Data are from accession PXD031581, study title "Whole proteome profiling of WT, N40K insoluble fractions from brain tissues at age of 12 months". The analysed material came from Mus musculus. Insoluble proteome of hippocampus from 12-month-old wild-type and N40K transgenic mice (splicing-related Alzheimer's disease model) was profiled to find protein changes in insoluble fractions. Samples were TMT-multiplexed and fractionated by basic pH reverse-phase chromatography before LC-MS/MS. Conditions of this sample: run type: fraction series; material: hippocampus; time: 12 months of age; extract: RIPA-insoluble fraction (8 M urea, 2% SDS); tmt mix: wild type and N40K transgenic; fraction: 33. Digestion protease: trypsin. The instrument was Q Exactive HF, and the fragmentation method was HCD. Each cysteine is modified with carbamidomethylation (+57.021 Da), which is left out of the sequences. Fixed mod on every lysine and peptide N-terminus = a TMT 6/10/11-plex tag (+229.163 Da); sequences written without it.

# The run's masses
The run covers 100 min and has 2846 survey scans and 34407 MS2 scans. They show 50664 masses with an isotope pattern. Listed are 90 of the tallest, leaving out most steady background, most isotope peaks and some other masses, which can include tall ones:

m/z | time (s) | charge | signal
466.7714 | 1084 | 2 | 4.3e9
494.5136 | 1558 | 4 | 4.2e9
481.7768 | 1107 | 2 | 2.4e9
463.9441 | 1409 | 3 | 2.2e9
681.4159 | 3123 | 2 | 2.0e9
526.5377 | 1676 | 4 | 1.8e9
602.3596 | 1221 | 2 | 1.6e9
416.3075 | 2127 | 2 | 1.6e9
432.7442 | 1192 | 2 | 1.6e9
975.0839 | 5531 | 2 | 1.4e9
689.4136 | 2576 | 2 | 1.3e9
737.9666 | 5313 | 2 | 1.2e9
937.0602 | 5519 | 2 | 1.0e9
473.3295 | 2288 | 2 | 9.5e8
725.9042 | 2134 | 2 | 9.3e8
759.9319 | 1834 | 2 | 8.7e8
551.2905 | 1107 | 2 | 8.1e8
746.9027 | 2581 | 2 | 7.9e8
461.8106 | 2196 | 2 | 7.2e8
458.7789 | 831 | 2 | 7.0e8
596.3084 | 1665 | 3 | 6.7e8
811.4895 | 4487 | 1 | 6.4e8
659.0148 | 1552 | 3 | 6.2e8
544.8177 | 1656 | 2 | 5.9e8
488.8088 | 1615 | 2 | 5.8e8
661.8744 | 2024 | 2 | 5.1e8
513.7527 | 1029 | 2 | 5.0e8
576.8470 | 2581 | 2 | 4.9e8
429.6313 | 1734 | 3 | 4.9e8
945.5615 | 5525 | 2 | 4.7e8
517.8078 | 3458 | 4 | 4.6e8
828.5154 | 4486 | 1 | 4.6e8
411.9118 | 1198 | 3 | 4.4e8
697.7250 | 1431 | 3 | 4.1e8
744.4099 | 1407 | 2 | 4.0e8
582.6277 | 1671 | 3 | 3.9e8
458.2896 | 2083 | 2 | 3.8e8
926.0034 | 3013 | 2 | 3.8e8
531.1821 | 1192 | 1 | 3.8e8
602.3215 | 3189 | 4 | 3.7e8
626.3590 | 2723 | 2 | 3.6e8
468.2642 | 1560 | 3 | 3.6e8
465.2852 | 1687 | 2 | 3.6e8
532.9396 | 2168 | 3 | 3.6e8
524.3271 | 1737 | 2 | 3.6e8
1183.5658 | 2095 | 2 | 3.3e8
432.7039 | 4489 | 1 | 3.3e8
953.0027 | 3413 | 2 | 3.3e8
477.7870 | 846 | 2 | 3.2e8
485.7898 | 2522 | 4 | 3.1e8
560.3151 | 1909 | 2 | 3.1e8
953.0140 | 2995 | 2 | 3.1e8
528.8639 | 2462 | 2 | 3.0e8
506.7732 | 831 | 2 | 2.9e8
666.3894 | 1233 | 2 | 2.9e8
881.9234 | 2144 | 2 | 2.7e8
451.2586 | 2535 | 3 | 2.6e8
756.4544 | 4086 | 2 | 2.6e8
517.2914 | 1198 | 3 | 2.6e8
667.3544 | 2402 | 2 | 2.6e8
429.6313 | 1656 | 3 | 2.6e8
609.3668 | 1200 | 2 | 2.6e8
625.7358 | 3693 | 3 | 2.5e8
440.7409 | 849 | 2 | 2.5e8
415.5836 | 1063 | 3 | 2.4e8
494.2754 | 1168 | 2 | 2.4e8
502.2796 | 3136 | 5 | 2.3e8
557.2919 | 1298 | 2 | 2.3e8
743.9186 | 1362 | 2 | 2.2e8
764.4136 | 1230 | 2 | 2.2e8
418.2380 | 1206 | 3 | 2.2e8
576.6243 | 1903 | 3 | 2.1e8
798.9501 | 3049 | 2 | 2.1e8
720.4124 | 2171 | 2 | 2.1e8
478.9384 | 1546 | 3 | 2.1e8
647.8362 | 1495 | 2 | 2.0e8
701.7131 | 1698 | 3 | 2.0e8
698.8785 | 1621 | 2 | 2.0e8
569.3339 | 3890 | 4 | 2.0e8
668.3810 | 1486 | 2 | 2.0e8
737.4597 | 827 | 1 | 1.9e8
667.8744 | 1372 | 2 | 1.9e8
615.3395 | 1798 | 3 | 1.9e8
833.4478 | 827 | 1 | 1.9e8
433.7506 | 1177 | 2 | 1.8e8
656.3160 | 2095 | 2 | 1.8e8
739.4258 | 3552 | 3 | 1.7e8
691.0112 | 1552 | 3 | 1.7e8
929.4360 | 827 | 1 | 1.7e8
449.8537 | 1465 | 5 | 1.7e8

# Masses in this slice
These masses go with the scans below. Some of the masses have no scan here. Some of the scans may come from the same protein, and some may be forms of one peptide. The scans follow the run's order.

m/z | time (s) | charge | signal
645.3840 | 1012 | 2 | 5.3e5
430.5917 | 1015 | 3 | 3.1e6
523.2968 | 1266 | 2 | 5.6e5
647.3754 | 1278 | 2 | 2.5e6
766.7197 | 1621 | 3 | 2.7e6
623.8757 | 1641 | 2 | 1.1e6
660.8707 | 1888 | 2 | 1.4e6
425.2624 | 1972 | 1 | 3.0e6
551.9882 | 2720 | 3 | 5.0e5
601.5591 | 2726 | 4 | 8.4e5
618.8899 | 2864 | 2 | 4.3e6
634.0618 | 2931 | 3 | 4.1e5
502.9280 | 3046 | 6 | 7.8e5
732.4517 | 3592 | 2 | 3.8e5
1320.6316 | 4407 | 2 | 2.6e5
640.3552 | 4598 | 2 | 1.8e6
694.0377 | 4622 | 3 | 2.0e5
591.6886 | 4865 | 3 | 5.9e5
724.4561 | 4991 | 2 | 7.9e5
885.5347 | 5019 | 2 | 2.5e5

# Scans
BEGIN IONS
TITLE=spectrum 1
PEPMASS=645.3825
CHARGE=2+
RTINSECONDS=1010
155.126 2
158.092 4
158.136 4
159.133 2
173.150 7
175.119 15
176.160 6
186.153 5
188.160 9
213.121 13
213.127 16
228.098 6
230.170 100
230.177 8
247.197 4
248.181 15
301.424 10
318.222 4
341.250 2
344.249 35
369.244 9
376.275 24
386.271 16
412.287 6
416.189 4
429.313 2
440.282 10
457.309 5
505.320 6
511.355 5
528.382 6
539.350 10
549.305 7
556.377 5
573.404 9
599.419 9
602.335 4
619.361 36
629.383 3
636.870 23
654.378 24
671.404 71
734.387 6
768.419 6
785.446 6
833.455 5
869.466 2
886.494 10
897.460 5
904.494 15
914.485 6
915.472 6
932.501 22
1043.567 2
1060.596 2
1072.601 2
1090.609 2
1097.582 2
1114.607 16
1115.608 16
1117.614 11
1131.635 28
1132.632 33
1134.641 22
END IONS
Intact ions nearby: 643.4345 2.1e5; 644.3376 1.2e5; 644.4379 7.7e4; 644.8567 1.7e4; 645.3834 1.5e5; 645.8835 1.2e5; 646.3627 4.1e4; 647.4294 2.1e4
Peak assignments: y1 +K 376.275 | y2 +E 505.320 | y3 +N 619.361 | y4 +D 734.387 | y5 +V 833.455 | y6 +A 904.494 | b1 +R 386.271 | b2 +A 457.309 | b3 +V 556.377 | b4 +D 671.404 | b5 +N 785.446 | b6 +E 914.485 | y3-NH3 602.335 | b2-NH3 440.282 | b3-NH3 539.350 | b4-NH3 654.378 | b5-NH3 768.419 | b6-NH3 897.460 | a2 429.313 | a3 528.382 | a6 886.494 | parent-NH3^2+ 636.870 | cleaved tag 230.170
Matches:
#1 RAVDNEK [0.99]

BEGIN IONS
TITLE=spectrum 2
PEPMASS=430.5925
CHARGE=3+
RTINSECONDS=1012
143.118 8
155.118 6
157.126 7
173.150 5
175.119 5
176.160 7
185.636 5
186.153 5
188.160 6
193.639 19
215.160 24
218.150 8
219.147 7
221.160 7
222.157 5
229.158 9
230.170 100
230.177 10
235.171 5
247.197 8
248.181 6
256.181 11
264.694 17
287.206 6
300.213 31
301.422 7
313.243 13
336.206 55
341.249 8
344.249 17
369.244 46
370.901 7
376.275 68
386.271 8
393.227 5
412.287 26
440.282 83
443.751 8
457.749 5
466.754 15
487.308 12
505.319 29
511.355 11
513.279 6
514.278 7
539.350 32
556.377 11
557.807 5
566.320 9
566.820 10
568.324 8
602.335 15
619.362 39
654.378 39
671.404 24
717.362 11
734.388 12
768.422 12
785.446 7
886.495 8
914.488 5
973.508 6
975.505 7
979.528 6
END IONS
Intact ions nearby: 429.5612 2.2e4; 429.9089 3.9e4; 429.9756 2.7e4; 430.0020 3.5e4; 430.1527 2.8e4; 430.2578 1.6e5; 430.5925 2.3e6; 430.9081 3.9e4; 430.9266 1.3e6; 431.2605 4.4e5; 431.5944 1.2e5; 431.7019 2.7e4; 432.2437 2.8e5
Same neutral mass as scan 1, at another charge and at about the same time. Shared peaks include that scan's b3, b4, b5, b6, y1, y2, y3 and y4.
Peak assignments: y1 +K 376.275 | y2 +E 505.319 | y3 +N 619.362 | y4 +D 734.388 | b1 +R 386.271 | b1^2+ 193.639 | b2^2+ +A 229.158 | b3 +V 556.377 | b4 +D 671.404 | b4^2+ 336.206 | b5 +N 785.446 | b5^2+ 393.227 | b6 +E 914.488 | b6^2+ 457.749 | y2-H2O 487.308 | y3-NH3 602.335 | y4-NH3 717.362 | b2-NH3 440.282 | b3-NH3 539.350 | b4-NH3 654.378 | b5-NH3 768.422 | a6 886.495 | cleaved tag 230.170
Matches:
#1 RAVDNEK [0.99]

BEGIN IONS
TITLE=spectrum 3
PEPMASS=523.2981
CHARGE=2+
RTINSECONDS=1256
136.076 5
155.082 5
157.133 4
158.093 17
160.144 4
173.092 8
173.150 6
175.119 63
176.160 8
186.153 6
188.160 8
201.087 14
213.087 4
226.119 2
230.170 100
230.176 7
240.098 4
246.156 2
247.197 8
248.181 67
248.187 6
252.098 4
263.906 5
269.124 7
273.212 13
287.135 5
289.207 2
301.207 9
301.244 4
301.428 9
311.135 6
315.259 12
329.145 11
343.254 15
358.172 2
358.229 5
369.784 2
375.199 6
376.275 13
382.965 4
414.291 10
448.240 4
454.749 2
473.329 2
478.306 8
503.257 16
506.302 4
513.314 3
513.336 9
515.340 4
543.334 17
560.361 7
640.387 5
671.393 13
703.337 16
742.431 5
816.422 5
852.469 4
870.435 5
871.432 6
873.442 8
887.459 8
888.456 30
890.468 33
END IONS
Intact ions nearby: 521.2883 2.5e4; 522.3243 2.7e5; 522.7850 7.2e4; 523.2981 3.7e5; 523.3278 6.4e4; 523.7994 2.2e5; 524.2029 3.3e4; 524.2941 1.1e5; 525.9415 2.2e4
Peak assignments: y1 +R 175.119 | y3 +AE 375.199 | y4 +Q 503.257 | y6 +AE 703.337 | b1 +L 343.254 | b2 +A 414.291 | b3 +E 543.334 | b4 +Q 671.393 | b5 +A 742.431 | y1-NH3 158.093 | y2-NH3 287.135 | y3-NH3 358.172 | a1 315.259 | a3 515.340 | int. AEQ-H2O 311.135 | int. AEQ 329.145 | cleaved tag 230.170
Matches:
#1 LAEQAER [0.99]

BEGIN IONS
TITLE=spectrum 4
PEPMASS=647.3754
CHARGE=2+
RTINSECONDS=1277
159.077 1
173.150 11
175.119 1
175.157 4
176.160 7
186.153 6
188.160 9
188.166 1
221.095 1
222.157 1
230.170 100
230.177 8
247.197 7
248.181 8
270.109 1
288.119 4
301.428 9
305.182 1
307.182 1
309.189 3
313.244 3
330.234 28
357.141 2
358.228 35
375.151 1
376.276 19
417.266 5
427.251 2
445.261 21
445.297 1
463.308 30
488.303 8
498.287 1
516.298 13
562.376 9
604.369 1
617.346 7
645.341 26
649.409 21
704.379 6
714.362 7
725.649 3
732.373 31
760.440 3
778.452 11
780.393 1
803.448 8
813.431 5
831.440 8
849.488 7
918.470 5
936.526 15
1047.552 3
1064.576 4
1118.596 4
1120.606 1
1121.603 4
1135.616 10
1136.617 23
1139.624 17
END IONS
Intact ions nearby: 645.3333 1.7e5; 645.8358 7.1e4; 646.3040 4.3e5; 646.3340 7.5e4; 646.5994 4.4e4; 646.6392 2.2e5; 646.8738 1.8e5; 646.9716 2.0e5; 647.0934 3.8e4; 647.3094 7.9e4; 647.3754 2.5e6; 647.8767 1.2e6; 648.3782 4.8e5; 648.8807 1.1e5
Peak assignments: y1 +K 376.276 | y2 +S 463.308 | y3 +V 562.376 | y4 +S 649.409 | y5 +E 778.452 | y6 +A 849.488 | y7 +S 936.526 | b1 +Q 358.228 | b2 +S 445.261 | b3 +A 516.298 | b4 +E 645.341 | b5 +S 732.373 | b6 +V 831.440 | b7 +S 918.470 | y2-H2O 445.297 | y5-H2O 760.440 | b2-H2O 427.251 | b3-H2O 498.287 | b5-H2O 714.362 | b6-H2O 813.431 | a1 330.234 | a2 417.266 | a3 488.303 | a4 617.346 | a5 704.379 | a6 803.448 | int. SA 159.077 | int. SAE-H2O 270.109 | int. SAE 288.119 | int. SAES 375.151 | cleaved tag 230.170
Matches:
#1 QSAESVSK [0.99]

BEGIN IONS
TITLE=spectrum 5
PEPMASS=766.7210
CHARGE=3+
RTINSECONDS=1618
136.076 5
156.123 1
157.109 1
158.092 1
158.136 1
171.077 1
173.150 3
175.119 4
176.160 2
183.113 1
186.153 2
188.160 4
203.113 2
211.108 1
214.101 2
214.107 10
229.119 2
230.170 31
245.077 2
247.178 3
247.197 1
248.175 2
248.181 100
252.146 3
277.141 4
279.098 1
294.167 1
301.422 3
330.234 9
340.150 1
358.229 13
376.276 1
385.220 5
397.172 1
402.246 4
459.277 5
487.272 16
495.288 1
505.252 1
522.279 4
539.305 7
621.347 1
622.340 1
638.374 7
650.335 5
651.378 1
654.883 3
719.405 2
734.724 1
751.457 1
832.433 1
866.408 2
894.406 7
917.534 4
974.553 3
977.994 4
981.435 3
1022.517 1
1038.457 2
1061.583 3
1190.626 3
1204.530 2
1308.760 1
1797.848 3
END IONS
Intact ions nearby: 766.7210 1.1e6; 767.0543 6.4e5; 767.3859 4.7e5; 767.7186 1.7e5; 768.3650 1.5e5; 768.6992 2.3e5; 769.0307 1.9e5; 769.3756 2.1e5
Peak assignments: y1 +R 175.119 | y3 +NI 402.246 | y4 +G 459.277 | y7 +EYD 866.408 | y8 +R 1022.517 | b8^2+ 487.272 | y1-H2O 157.109 | y1-NH3 158.092 | y3-NH3 385.220 | imm. Y 136.076 | cleaved tag 230.170
Matches:
#1 SRGTPSGTQSSREYDGNIR selected as M+1 [0.85]
#2 other [0.15]

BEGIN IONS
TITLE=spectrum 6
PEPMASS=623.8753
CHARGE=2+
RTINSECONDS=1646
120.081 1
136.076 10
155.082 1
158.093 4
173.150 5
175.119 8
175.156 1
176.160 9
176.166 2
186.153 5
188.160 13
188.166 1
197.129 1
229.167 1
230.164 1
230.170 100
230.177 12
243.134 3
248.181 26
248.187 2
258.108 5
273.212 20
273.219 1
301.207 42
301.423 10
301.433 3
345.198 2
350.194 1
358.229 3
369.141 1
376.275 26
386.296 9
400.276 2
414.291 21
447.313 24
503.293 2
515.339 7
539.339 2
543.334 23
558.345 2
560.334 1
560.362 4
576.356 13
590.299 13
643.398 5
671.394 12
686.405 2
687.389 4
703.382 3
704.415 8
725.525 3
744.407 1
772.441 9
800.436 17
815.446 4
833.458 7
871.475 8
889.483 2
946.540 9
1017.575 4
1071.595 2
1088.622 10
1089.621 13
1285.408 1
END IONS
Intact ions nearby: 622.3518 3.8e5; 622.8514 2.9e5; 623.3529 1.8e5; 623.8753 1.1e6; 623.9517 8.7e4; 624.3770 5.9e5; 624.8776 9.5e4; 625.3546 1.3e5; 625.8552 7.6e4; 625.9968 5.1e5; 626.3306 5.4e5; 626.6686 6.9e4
Peak assignments: y1 +K 376.275 | y2 +A 447.313 | y3 +E 576.356 | y4 +Q 704.415 | y5 +E 833.458 | y6 +L 946.540 | b1 +A 301.207 | b2 +L 414.291 | b3 +E 543.334 | b4 +Q 671.394 | b5 +E 800.436 | b6 +A 871.475 | y3-H2O 558.345 | y4-H2O 686.405 | y4-NH3 687.389 | y5-H2O 815.446 | a1 273.212 | a2 386.296 | a3 515.339 | a4 643.398 | a5 772.441 | int. LE 243.134 | int. EQ 258.108 | cleaved tag 230.170
Matches:
#1 ALEQEAK [0.99]

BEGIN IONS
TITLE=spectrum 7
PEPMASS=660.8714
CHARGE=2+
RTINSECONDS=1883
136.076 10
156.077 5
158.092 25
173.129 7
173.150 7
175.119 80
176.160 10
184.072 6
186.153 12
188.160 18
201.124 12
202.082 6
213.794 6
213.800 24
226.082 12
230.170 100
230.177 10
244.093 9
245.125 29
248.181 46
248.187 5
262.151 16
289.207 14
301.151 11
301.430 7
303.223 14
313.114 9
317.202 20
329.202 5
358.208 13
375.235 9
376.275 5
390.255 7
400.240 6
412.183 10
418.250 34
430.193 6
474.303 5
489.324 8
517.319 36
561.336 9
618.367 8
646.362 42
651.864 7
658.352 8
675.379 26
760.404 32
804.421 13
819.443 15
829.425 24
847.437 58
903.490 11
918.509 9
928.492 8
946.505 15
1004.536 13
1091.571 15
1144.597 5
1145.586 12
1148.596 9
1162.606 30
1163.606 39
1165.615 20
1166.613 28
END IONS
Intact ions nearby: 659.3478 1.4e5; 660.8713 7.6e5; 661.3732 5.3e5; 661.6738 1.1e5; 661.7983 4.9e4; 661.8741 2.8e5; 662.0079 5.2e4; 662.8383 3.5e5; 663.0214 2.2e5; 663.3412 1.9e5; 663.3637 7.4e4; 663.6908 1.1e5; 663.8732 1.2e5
Peak assignments: y1 +R 175.119 | y2 +S 262.151 | y3 +L 375.235 | y4 +V 474.303 | y5 +S 561.336 | y6 +N 675.379 | y7 +E 804.421 | y8 +V 903.490 | y9 +T 1004.536 | b1 +S 317.202 | b2 +T 418.250 | b3 +V 517.319 | b4 +E 646.362 | b5 +N 760.404 | b6 +S 847.437 | b7 +V 946.505 | y1-NH3 158.092 | y2-NH3 245.125 | y3-NH3 358.208 | y6-NH3 658.352 | b2-H2O 400.240 | b6-H2O 829.425 | b7-H2O 928.492 | a1 289.207 | a2 390.255 | a3 489.324 | a4 618.367 | a6 819.443 | a7 918.509 | parent-H2O^2+ 651.864 | int. TV-CO 173.129 | int. NS-H2O 184.072 | int. TV 201.124 | int. NS 202.082 | int. EN-H2O 226.082 | int. EN 244.093 | int. NSV 301.151 | int. VENS 430.193 | cleaved tag 230.170
Matches:
#1 STVENSVLSR [0.99]

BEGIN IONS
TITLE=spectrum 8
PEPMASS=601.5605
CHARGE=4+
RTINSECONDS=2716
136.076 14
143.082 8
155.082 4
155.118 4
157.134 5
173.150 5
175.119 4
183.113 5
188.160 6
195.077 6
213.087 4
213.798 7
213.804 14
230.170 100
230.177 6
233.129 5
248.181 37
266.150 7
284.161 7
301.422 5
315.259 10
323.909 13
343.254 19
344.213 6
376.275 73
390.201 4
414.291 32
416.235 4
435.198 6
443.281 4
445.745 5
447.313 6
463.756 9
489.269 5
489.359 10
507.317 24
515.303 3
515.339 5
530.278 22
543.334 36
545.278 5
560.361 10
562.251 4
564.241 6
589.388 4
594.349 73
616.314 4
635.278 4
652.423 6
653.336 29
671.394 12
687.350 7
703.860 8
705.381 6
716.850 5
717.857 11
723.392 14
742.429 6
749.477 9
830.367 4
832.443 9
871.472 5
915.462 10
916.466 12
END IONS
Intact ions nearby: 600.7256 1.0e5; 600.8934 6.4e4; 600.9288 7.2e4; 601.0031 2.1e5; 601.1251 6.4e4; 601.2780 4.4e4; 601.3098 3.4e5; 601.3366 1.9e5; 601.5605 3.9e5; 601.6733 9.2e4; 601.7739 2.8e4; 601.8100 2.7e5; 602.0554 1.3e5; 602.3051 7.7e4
Compared with scan 3, the neutral mass is about 1357.63 Da heavier. Shared peaks include that scan's b1, b2, b3, b4 and b5.
Peak assignments: y1 +K 376.275 | y2 +M 507.317 | y3 +S 594.349 | y4 +E 723.392 | b1 +L 343.254 | b2 +A 414.291 | b3 +E 543.334 | b4 +Q 671.394 | b5 +A 742.429 | b6 +E 871.472 | b9^2+ +RYD 653.336 | b10^2+ +E 717.857 | y4-H2O 705.381 | a1 315.259 | a3 515.339 | int. RYD 435.198 | int. ERYD 564.241 | imm. Y 136.076 | cleaved tag 230.170
Matches:
#1 LAEQAERYDEM[Oxidation]VESMK [0.90]
Likely interfering peptide: ADEAALDHPYLK/3 at m/z 601.00, with b2 416.235 | y2 489.359 | b3 545.278 | b4 616.314 | y3 652.423 | b5 687.350 | y4 749.477 | b7 915.462

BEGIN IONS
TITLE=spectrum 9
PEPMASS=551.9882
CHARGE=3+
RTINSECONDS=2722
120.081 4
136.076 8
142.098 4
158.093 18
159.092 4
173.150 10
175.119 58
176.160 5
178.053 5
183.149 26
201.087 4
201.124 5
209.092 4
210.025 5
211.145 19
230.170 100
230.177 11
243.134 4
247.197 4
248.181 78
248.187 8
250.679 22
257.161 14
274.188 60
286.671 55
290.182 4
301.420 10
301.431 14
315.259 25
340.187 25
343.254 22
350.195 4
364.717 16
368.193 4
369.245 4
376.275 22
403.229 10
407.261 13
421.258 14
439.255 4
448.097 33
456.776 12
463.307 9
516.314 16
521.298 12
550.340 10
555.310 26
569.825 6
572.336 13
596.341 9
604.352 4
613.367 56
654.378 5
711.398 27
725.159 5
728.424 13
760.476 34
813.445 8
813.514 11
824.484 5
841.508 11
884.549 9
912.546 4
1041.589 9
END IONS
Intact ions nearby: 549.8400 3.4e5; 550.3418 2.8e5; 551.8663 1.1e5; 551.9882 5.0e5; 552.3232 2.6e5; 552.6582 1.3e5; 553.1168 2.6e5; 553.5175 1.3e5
Peak assignments: y1 +R 175.119 | y2 +V 274.188 | y3 +E 403.229 | y4 +L 516.314 | y5 +P 613.367 | y7 +AE 813.445 | b3 +RAD 572.336 | b3^2+ 286.671 | b5 +VG 728.424 | b5^2+ 364.717 | b6 +L 841.508 | b6^2+ 421.258 | b7 +A 912.546 | b7^2+ 456.776 | b8 +E 1041.589 | b8^2+ 521.298 | b9^2+ +P 569.825 | y1-NH3 158.093 | y2-NH3 257.161 | y5-NH3 596.341 | b3-NH3 555.310 | b4-NH3 654.378 | b5-NH3 711.398 | b6-NH3 824.484 | a6 813.514 | a7 884.549 | int. PL-CO 183.149 | int. AE 201.087 | int. PL 211.145 | int. LE 243.134 | int. EPL 340.187 | int. PLEV 439.255 | cleaved tag 230.170
Matches:
#1 RADVGLAEPLEVR [0.99]

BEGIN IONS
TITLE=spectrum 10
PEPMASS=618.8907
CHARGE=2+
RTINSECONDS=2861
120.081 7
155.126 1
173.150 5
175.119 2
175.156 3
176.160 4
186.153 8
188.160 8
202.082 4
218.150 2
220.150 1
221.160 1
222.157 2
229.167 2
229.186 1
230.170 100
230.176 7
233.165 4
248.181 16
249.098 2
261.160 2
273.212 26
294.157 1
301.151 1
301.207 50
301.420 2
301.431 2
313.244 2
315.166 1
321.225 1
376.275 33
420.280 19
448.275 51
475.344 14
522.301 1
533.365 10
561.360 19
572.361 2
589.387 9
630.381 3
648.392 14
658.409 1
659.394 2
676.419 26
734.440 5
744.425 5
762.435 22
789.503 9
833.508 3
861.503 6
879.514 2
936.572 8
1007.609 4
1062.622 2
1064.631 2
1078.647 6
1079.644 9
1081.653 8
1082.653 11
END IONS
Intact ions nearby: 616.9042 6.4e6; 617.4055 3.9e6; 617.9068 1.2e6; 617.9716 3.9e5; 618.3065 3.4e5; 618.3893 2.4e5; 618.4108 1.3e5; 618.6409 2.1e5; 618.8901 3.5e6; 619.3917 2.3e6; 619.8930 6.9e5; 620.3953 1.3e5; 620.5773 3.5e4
Peak assignments: y1 +K 376.275 | y2 +V 475.344 | y3 +N 589.387 | y4 +S 676.419 | y5 +I 789.503 | y6 +F 936.572 | b1 +A 301.207 | b2 +F 448.275 | b3 +I 561.360 | b4 +S 648.392 | b5 +N 762.435 | b6 +V 861.503 | y3-NH3 572.361 | y4-H2O 658.409 | y4-NH3 659.394 | b4-H2O 630.381 | b5-H2O 744.425 | a1 273.212 | a2 420.280 | a3 533.365 | a5 734.440 | a6 833.508 | int. SN 202.082 | int. FI-CO 233.165 | int. FI 261.160 | int. SNV 301.151 | int. ISN 315.166 | imm. F 120.081 | cleaved tag 230.170
Matches:
#1 AFISNVK [0.99]

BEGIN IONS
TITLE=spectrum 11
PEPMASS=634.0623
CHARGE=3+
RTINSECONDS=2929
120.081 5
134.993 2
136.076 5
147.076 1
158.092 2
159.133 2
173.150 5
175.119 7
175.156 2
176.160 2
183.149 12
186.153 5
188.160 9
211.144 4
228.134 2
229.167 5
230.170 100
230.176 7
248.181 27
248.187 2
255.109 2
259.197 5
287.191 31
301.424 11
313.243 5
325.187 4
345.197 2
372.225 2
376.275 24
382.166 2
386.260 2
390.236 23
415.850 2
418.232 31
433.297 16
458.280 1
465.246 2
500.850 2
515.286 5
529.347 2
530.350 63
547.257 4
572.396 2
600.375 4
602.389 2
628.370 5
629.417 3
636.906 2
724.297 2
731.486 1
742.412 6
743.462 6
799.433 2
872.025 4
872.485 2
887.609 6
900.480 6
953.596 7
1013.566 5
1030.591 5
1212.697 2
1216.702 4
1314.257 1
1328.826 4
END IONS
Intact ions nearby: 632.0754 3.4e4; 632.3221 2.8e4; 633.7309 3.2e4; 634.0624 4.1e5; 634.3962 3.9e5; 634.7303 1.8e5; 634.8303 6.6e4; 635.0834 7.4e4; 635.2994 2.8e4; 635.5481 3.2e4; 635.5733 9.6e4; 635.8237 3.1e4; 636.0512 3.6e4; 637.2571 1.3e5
Peak assignments: y1 +K 376.275 | y2 +G 433.297 | y3 +P 530.350 | y4 +K 887.609 | y5^2+ +L 500.850 | y8^2+ +NGT 636.906 | b1 +G 287.191 | b2 +M 418.232 | b3 +P 515.286 | b4 +I 628.370 | b5 +N 742.412 | b6 +G 799.433 | b7 +T 900.480 | b8 +L 1013.566 | a1 259.197 | a2 390.236 | a4 600.375 | a7 872.485 | int. PI-CO 183.149 | int. PI 211.144 | int. IN 228.134 | int. PIN 325.187 | int. TLK 572.396 | int. GTLK 629.417 | cleaved tag 230.170
Matches:
#1 GMPINGTLKPGK [0.99]

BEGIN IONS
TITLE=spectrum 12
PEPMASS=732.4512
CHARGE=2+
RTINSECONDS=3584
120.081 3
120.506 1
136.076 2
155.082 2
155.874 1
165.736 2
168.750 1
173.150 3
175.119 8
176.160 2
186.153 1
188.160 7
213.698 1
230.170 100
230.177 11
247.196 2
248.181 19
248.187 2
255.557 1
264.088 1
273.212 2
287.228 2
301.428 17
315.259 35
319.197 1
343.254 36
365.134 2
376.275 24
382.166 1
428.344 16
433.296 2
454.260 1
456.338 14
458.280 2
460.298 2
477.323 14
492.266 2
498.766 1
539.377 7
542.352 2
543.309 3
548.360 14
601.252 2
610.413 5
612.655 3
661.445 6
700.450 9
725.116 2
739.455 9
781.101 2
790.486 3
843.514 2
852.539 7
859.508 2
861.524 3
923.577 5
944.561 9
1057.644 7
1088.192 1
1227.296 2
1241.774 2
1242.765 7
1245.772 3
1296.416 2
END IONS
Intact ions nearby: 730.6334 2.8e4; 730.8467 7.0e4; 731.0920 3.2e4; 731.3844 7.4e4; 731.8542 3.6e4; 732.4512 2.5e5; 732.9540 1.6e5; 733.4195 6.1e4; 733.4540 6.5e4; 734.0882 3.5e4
Peak assignments: y1 +K 376.275 | y2 +T 477.323 | y3 +A 548.360 | y4 +L 661.445 | y5 +E 790.486 | y6 +A 861.524 | b1 +I 343.254 | b2 +I 456.338 | y2-NH3 460.298 | y6-H2O 843.514 | y7-CH4SO 944.561 | y8-CH4SO 1057.644 | b3-CH4SO 539.377 | b4-CH4SO 610.413 | b5-CH4SO 739.455 | b6-CH4SO 852.539 | b7-CH4SO 923.577 | a1 315.259 | a2 428.344 | parent-CH4SO^2+ 700.450 | cleaved tag 230.170
Matches:
#1 IIM[Oxidation]AELATK [0.99]

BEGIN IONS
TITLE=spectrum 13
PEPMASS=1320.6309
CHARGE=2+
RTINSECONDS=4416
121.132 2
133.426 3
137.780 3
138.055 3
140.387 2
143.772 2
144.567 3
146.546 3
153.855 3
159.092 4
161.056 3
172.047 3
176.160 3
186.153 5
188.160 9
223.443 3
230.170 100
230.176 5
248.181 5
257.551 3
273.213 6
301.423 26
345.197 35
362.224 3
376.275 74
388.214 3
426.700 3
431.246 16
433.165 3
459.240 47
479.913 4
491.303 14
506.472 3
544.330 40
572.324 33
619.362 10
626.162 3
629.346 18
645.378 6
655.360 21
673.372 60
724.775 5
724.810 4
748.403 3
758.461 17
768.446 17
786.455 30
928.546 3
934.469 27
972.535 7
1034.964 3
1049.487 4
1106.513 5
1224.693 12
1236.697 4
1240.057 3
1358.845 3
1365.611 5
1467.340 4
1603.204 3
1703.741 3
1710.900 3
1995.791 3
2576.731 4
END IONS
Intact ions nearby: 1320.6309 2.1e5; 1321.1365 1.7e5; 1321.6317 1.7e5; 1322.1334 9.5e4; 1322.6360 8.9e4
Peak assignments: y1 +K 376.275 | y2 +N[Deamidated] 491.303 | y3 +Q 619.362 | y4 +E 748.403 | y6 +GE 934.469 | y7 +D 1049.487 | y8 +G 1106.513 | y10 +MQ 1365.611 | y16^2+ 1034.964 | b1 +D 345.197 | b2 +N 459.240 | b3 +L 572.324 | b4 +T 673.372 | b5 +L 786.455 | b6 +W 972.535 | b4-H2O 655.360 | b5-H2O 768.446 | a2 431.246 | a3 544.330 | a4 645.378 | a5 758.461 | imm. W 159.092 | cleaved tag 230.170
Matches:
#1 DNLTLWTSDMQGDGEEQN[Deamidated]K [0.99]

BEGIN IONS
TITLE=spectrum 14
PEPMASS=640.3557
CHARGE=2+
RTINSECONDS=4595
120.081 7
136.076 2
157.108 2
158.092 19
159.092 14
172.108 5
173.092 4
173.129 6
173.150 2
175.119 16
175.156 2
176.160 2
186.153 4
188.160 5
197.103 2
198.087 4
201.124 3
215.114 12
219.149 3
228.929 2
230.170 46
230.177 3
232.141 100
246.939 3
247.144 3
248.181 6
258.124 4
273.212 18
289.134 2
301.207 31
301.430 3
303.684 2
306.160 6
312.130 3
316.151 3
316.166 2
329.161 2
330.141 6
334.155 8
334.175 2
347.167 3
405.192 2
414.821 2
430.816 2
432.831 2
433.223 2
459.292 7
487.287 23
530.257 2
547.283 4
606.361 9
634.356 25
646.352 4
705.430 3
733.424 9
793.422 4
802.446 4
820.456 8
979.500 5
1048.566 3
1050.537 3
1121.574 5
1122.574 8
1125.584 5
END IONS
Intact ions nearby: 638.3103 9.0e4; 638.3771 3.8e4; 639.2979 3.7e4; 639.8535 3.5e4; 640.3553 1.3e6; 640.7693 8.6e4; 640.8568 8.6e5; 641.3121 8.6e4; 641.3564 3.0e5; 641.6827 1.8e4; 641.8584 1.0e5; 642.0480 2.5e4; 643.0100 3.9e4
Peak assignments: y1 +R 175.119 | y2 +G 232.141 | y3 +D 347.167 | y5 +SL 547.283 | y6 +V 646.352 | y7 +F 793.422 | y8 +W 979.500 | b1 +A 301.207 | b2 +W 487.287 | b3 +F 634.356 | b4 +V 733.424 | b5 +S 820.456 | b7 +LD 1048.566 | y1-H2O 157.108 | y1-NH3 158.092 | y2-NH3 215.114 | y3-H2O 329.161 | y3-NH3 330.141 | y5-NH3 530.257 | b5-H2O 802.446 | a1 273.212 | a2 459.292 | a3 606.361 | a4 705.430 | int. SL-CO 173.129 | int. SL 201.124 | int. FV-CO 219.149 | int. FV 247.144 | int. WF-CO 306.160 | int. SLD 316.151 | int. FVS-H2O 316.166 | int. WF 334.155 | int. FVS 334.175 | int. WFV 433.223 | imm. F 120.081 | imm. W 159.092 | cleaved tag 230.170
Matches:
#1 AWFVSLDGR [0.99]

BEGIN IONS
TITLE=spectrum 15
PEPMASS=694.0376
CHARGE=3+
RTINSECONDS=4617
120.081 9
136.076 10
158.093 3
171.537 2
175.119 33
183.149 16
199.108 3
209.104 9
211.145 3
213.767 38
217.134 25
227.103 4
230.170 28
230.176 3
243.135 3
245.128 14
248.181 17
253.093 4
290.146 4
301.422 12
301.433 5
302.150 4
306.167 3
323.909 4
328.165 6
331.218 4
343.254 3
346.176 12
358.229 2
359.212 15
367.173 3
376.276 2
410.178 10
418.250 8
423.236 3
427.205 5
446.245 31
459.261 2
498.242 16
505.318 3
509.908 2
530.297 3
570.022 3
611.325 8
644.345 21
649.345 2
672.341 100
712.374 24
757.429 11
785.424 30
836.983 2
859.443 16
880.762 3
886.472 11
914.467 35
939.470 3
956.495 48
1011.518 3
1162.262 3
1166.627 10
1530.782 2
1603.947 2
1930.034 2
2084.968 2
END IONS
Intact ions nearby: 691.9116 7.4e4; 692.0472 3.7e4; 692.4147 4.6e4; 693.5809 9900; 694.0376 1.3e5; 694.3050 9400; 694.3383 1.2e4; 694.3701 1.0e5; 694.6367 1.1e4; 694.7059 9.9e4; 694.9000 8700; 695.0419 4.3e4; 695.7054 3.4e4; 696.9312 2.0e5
Peak assignments: y1 +R 175.119 | y2 +D 290.146 | y3 +H 427.205 | y4 +A 498.242 | y5 +L 611.325 | y5^2+ 306.167 | y6 +T 712.374 | y7 +F 859.443 | y8 +P 956.495 | y10 +PL 1166.627 | b1 +E 359.212 | b2 +S 446.245 | b4 +PE 672.341 | b5 +I 785.424 | b6 +E 914.467 | b7 +P 1011.518 | y1-NH3 158.093 | y3-NH3 410.178 | y8-NH3 939.470 | a1 331.218 | a2 418.250 | a4 644.345 | a5 757.429 | a6 886.472 | int. PL-CO 183.149 | int. PE-CO 199.108 | int. AH 209.104 | int. PL 211.145 | int. PF-CO 217.134 | int. PE 227.103 | int. EI 243.135 | int. PF 245.128 | int. HD 253.093 | int. PFT-H2O 328.165 | int. PFT 346.176 | int. TLAH 423.236 | int. LPFT 459.261 | int. PFTLA 530.297 | imm. F 120.081 | cleaved tag 230.170
Matches:
#1 ESPEIEPLPFTLAHDR [0.99]

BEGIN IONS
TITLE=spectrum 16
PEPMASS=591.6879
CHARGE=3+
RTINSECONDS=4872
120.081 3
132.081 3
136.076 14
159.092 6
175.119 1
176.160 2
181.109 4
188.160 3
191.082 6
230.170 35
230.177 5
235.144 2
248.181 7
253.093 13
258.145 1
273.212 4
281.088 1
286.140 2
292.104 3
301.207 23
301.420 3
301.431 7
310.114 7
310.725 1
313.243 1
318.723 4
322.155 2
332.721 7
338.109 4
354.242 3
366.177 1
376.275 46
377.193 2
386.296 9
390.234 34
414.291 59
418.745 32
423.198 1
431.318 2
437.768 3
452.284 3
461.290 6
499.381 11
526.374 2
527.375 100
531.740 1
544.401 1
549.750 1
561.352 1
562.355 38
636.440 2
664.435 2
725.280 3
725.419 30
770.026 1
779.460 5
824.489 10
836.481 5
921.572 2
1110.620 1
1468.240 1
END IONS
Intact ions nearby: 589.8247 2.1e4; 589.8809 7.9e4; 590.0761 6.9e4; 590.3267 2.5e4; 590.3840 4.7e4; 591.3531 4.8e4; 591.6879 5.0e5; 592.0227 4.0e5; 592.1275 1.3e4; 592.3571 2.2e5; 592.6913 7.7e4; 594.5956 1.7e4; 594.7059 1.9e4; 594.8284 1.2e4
Peak assignments: y1 +K 376.275 | y2 +W 562.355 | y3 +Y 725.419 | y4 +V 824.489 | b1 +A 301.207 | b2 +L 414.291 | b3 +L 527.375 | b4 +H 664.435 | b4^2+ 332.721 | b5 +D 779.460 | b5^2+ 390.234 | b6 +G 836.481 | b6^2+ 418.745 | a1 273.212 | a2 386.296 | a3 499.381 | a4 636.440 | int. HD 253.093 | int. DGL 286.140 | int. HDG 310.114 | int. LHD 366.177 | int. LHDG 423.198 | imm. Y 136.076 | imm. W 159.092 | cleaved tag 230.170
Matches:
#1 ALLHDGLVYWK [0.99]

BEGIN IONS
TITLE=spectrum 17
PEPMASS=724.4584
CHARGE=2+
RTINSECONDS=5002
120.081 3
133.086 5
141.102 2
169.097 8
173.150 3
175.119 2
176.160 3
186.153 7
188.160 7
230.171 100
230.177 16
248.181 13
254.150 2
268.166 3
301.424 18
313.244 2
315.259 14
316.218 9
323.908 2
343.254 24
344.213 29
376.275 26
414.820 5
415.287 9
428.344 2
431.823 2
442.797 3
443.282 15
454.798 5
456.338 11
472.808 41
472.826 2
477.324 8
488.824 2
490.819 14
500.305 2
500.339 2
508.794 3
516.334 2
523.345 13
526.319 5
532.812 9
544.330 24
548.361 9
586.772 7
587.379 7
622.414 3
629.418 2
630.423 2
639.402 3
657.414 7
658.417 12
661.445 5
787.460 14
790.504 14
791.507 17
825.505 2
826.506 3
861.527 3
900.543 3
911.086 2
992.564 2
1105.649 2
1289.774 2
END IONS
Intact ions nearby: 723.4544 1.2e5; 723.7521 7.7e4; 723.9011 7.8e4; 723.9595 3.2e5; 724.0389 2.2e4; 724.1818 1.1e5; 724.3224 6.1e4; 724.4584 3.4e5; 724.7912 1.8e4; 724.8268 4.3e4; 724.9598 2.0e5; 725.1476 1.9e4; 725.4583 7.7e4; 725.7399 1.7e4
Relative to scan 12, the neutral mass is about 15.99 Da lighter. Recurring here: scan 12's b1, b2, y1, y2, y3, y4 and y6.
Peak assignments: y1 +K 376.275 | y2 +T 477.324 | y3 +A 548.361 | y4 +L 661.445 | y6 +AE 861.527 | y7 +M 992.564 | y8 +I 1105.649 | b1 +I 343.254 | b2 +I 456.338 | b3 +M 587.379 | b4 +A 658.417 | b5 +E 787.460 | b6 +L 900.543 | a1 315.259 | a2 428.344 | a4 630.423 | cleaved tag 230.171
Matches:
#1 IIMAELATK [0.90]

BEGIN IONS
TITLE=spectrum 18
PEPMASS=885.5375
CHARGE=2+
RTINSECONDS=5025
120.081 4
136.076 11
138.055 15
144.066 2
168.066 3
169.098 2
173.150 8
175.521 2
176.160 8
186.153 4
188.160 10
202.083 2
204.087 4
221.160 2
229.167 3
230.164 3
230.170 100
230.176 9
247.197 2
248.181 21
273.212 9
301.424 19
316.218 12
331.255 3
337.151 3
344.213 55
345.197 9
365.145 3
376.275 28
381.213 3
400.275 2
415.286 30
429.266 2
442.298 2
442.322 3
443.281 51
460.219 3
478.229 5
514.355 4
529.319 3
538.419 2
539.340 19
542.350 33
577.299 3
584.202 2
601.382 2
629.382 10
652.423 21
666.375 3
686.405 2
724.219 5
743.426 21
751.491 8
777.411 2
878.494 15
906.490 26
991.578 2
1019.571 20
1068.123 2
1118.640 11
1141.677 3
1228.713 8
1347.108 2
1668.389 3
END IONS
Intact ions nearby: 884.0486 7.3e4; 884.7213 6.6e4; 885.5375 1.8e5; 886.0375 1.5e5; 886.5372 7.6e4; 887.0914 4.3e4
Peak assignments: y1 +K 376.275 | y2 +Y 539.340 | y3 +L 652.423 | y4 +V 751.491 | y8 1141.677 | y9 +S 1228.713 | b1 +N 344.213 | b2 +V 443.281 | b3 +V 542.350 | b4 +S 629.382 | b5 +G 686.405 | b6 +G 743.426 | b7 +Y 906.490 | b8 +L 1019.571 | b9 +V 1118.640 | a1 316.218 | a2 415.286 | a3 514.355 | a7 878.494 | a8 991.578 | int. SGG 202.083 | int. SGGY 365.145 | imm. Y 136.076 | cleaved tag 230.170
Matches:
#1 NVVSGGYLVLYK [0.99]

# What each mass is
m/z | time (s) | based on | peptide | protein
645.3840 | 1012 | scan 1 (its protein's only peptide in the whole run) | RAVDNEK | Serinc3 (rests on one peptide)
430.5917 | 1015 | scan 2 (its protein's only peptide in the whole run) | RAVDNEK | Serinc3 (rests on one peptide)
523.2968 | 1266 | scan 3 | LAEQAER | Ywhae (or a close relative)
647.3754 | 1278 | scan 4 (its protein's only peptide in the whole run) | QSAESVSK | Timm44 (rests on one peptide)
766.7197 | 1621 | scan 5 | SRGTPSGTQSSREYDGNIR selected as M+1 | Birc6
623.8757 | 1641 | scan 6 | ALEQEAK | Arhgef28 (or a close relative)
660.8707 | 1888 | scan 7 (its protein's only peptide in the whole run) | STVENSVLSR | Tdrd3 (rests on one peptide)
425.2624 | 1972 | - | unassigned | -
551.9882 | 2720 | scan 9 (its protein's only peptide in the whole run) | RADVGLAEPLEVR | Fan1 (rests on one peptide)
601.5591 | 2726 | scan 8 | LAEQAERYDEM[Oxidation]VESMK | Ywhae
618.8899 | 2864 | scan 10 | AFISNVK | Ckap5
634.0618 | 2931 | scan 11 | GMPINGTLKPGK | Vps13d
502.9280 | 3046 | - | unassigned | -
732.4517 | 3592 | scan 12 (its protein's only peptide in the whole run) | IIM[Oxidation]AELATK | Nmnat1 (rests on one peptide)
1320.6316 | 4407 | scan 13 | DNLTLWTSDMQGDGEEQN[Deamidated]K | Ywhae
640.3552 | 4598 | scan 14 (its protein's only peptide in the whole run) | AWFVSLDGR | Fam171a1 (rests on one peptide)
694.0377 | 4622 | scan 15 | ESPEIEPLPFTLAHDR | Birc6
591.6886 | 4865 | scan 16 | ALLHDGLVYWK | Arhgef28
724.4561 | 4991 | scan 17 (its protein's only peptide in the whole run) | IIMAELATK | Nmnat1 (rests on one peptide)
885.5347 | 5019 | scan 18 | NVVSGGYLVLYK | Birc6

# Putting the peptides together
- Scans 3, 8 and 13: 3 peptides of 14-3-3 protein epsilon (Ywhae, P62259). These scans cover residues 13-28 and 226-244 of its 255 residues. 1 of the peptides could also come from a close relative.
- Scans 5, 15 and 18: 3 peptides of Dual E2 ubiquitin-conjugating enzyme/E3 ubiquitin-protein ligase BIRC6 (Birc6, O88738). These scans cover residues 822-833, 2335-2350 and 4739-4757 of its 4882 residues.
- Scans 6 and 16: 2 peptides of Rho guanine nucleotide exchange factor 28 (Arhgef28, P97433). These scans cover residues 281-287 and 1083-1093 of its 1700 residues. 1 of the peptides could also come from a close relative.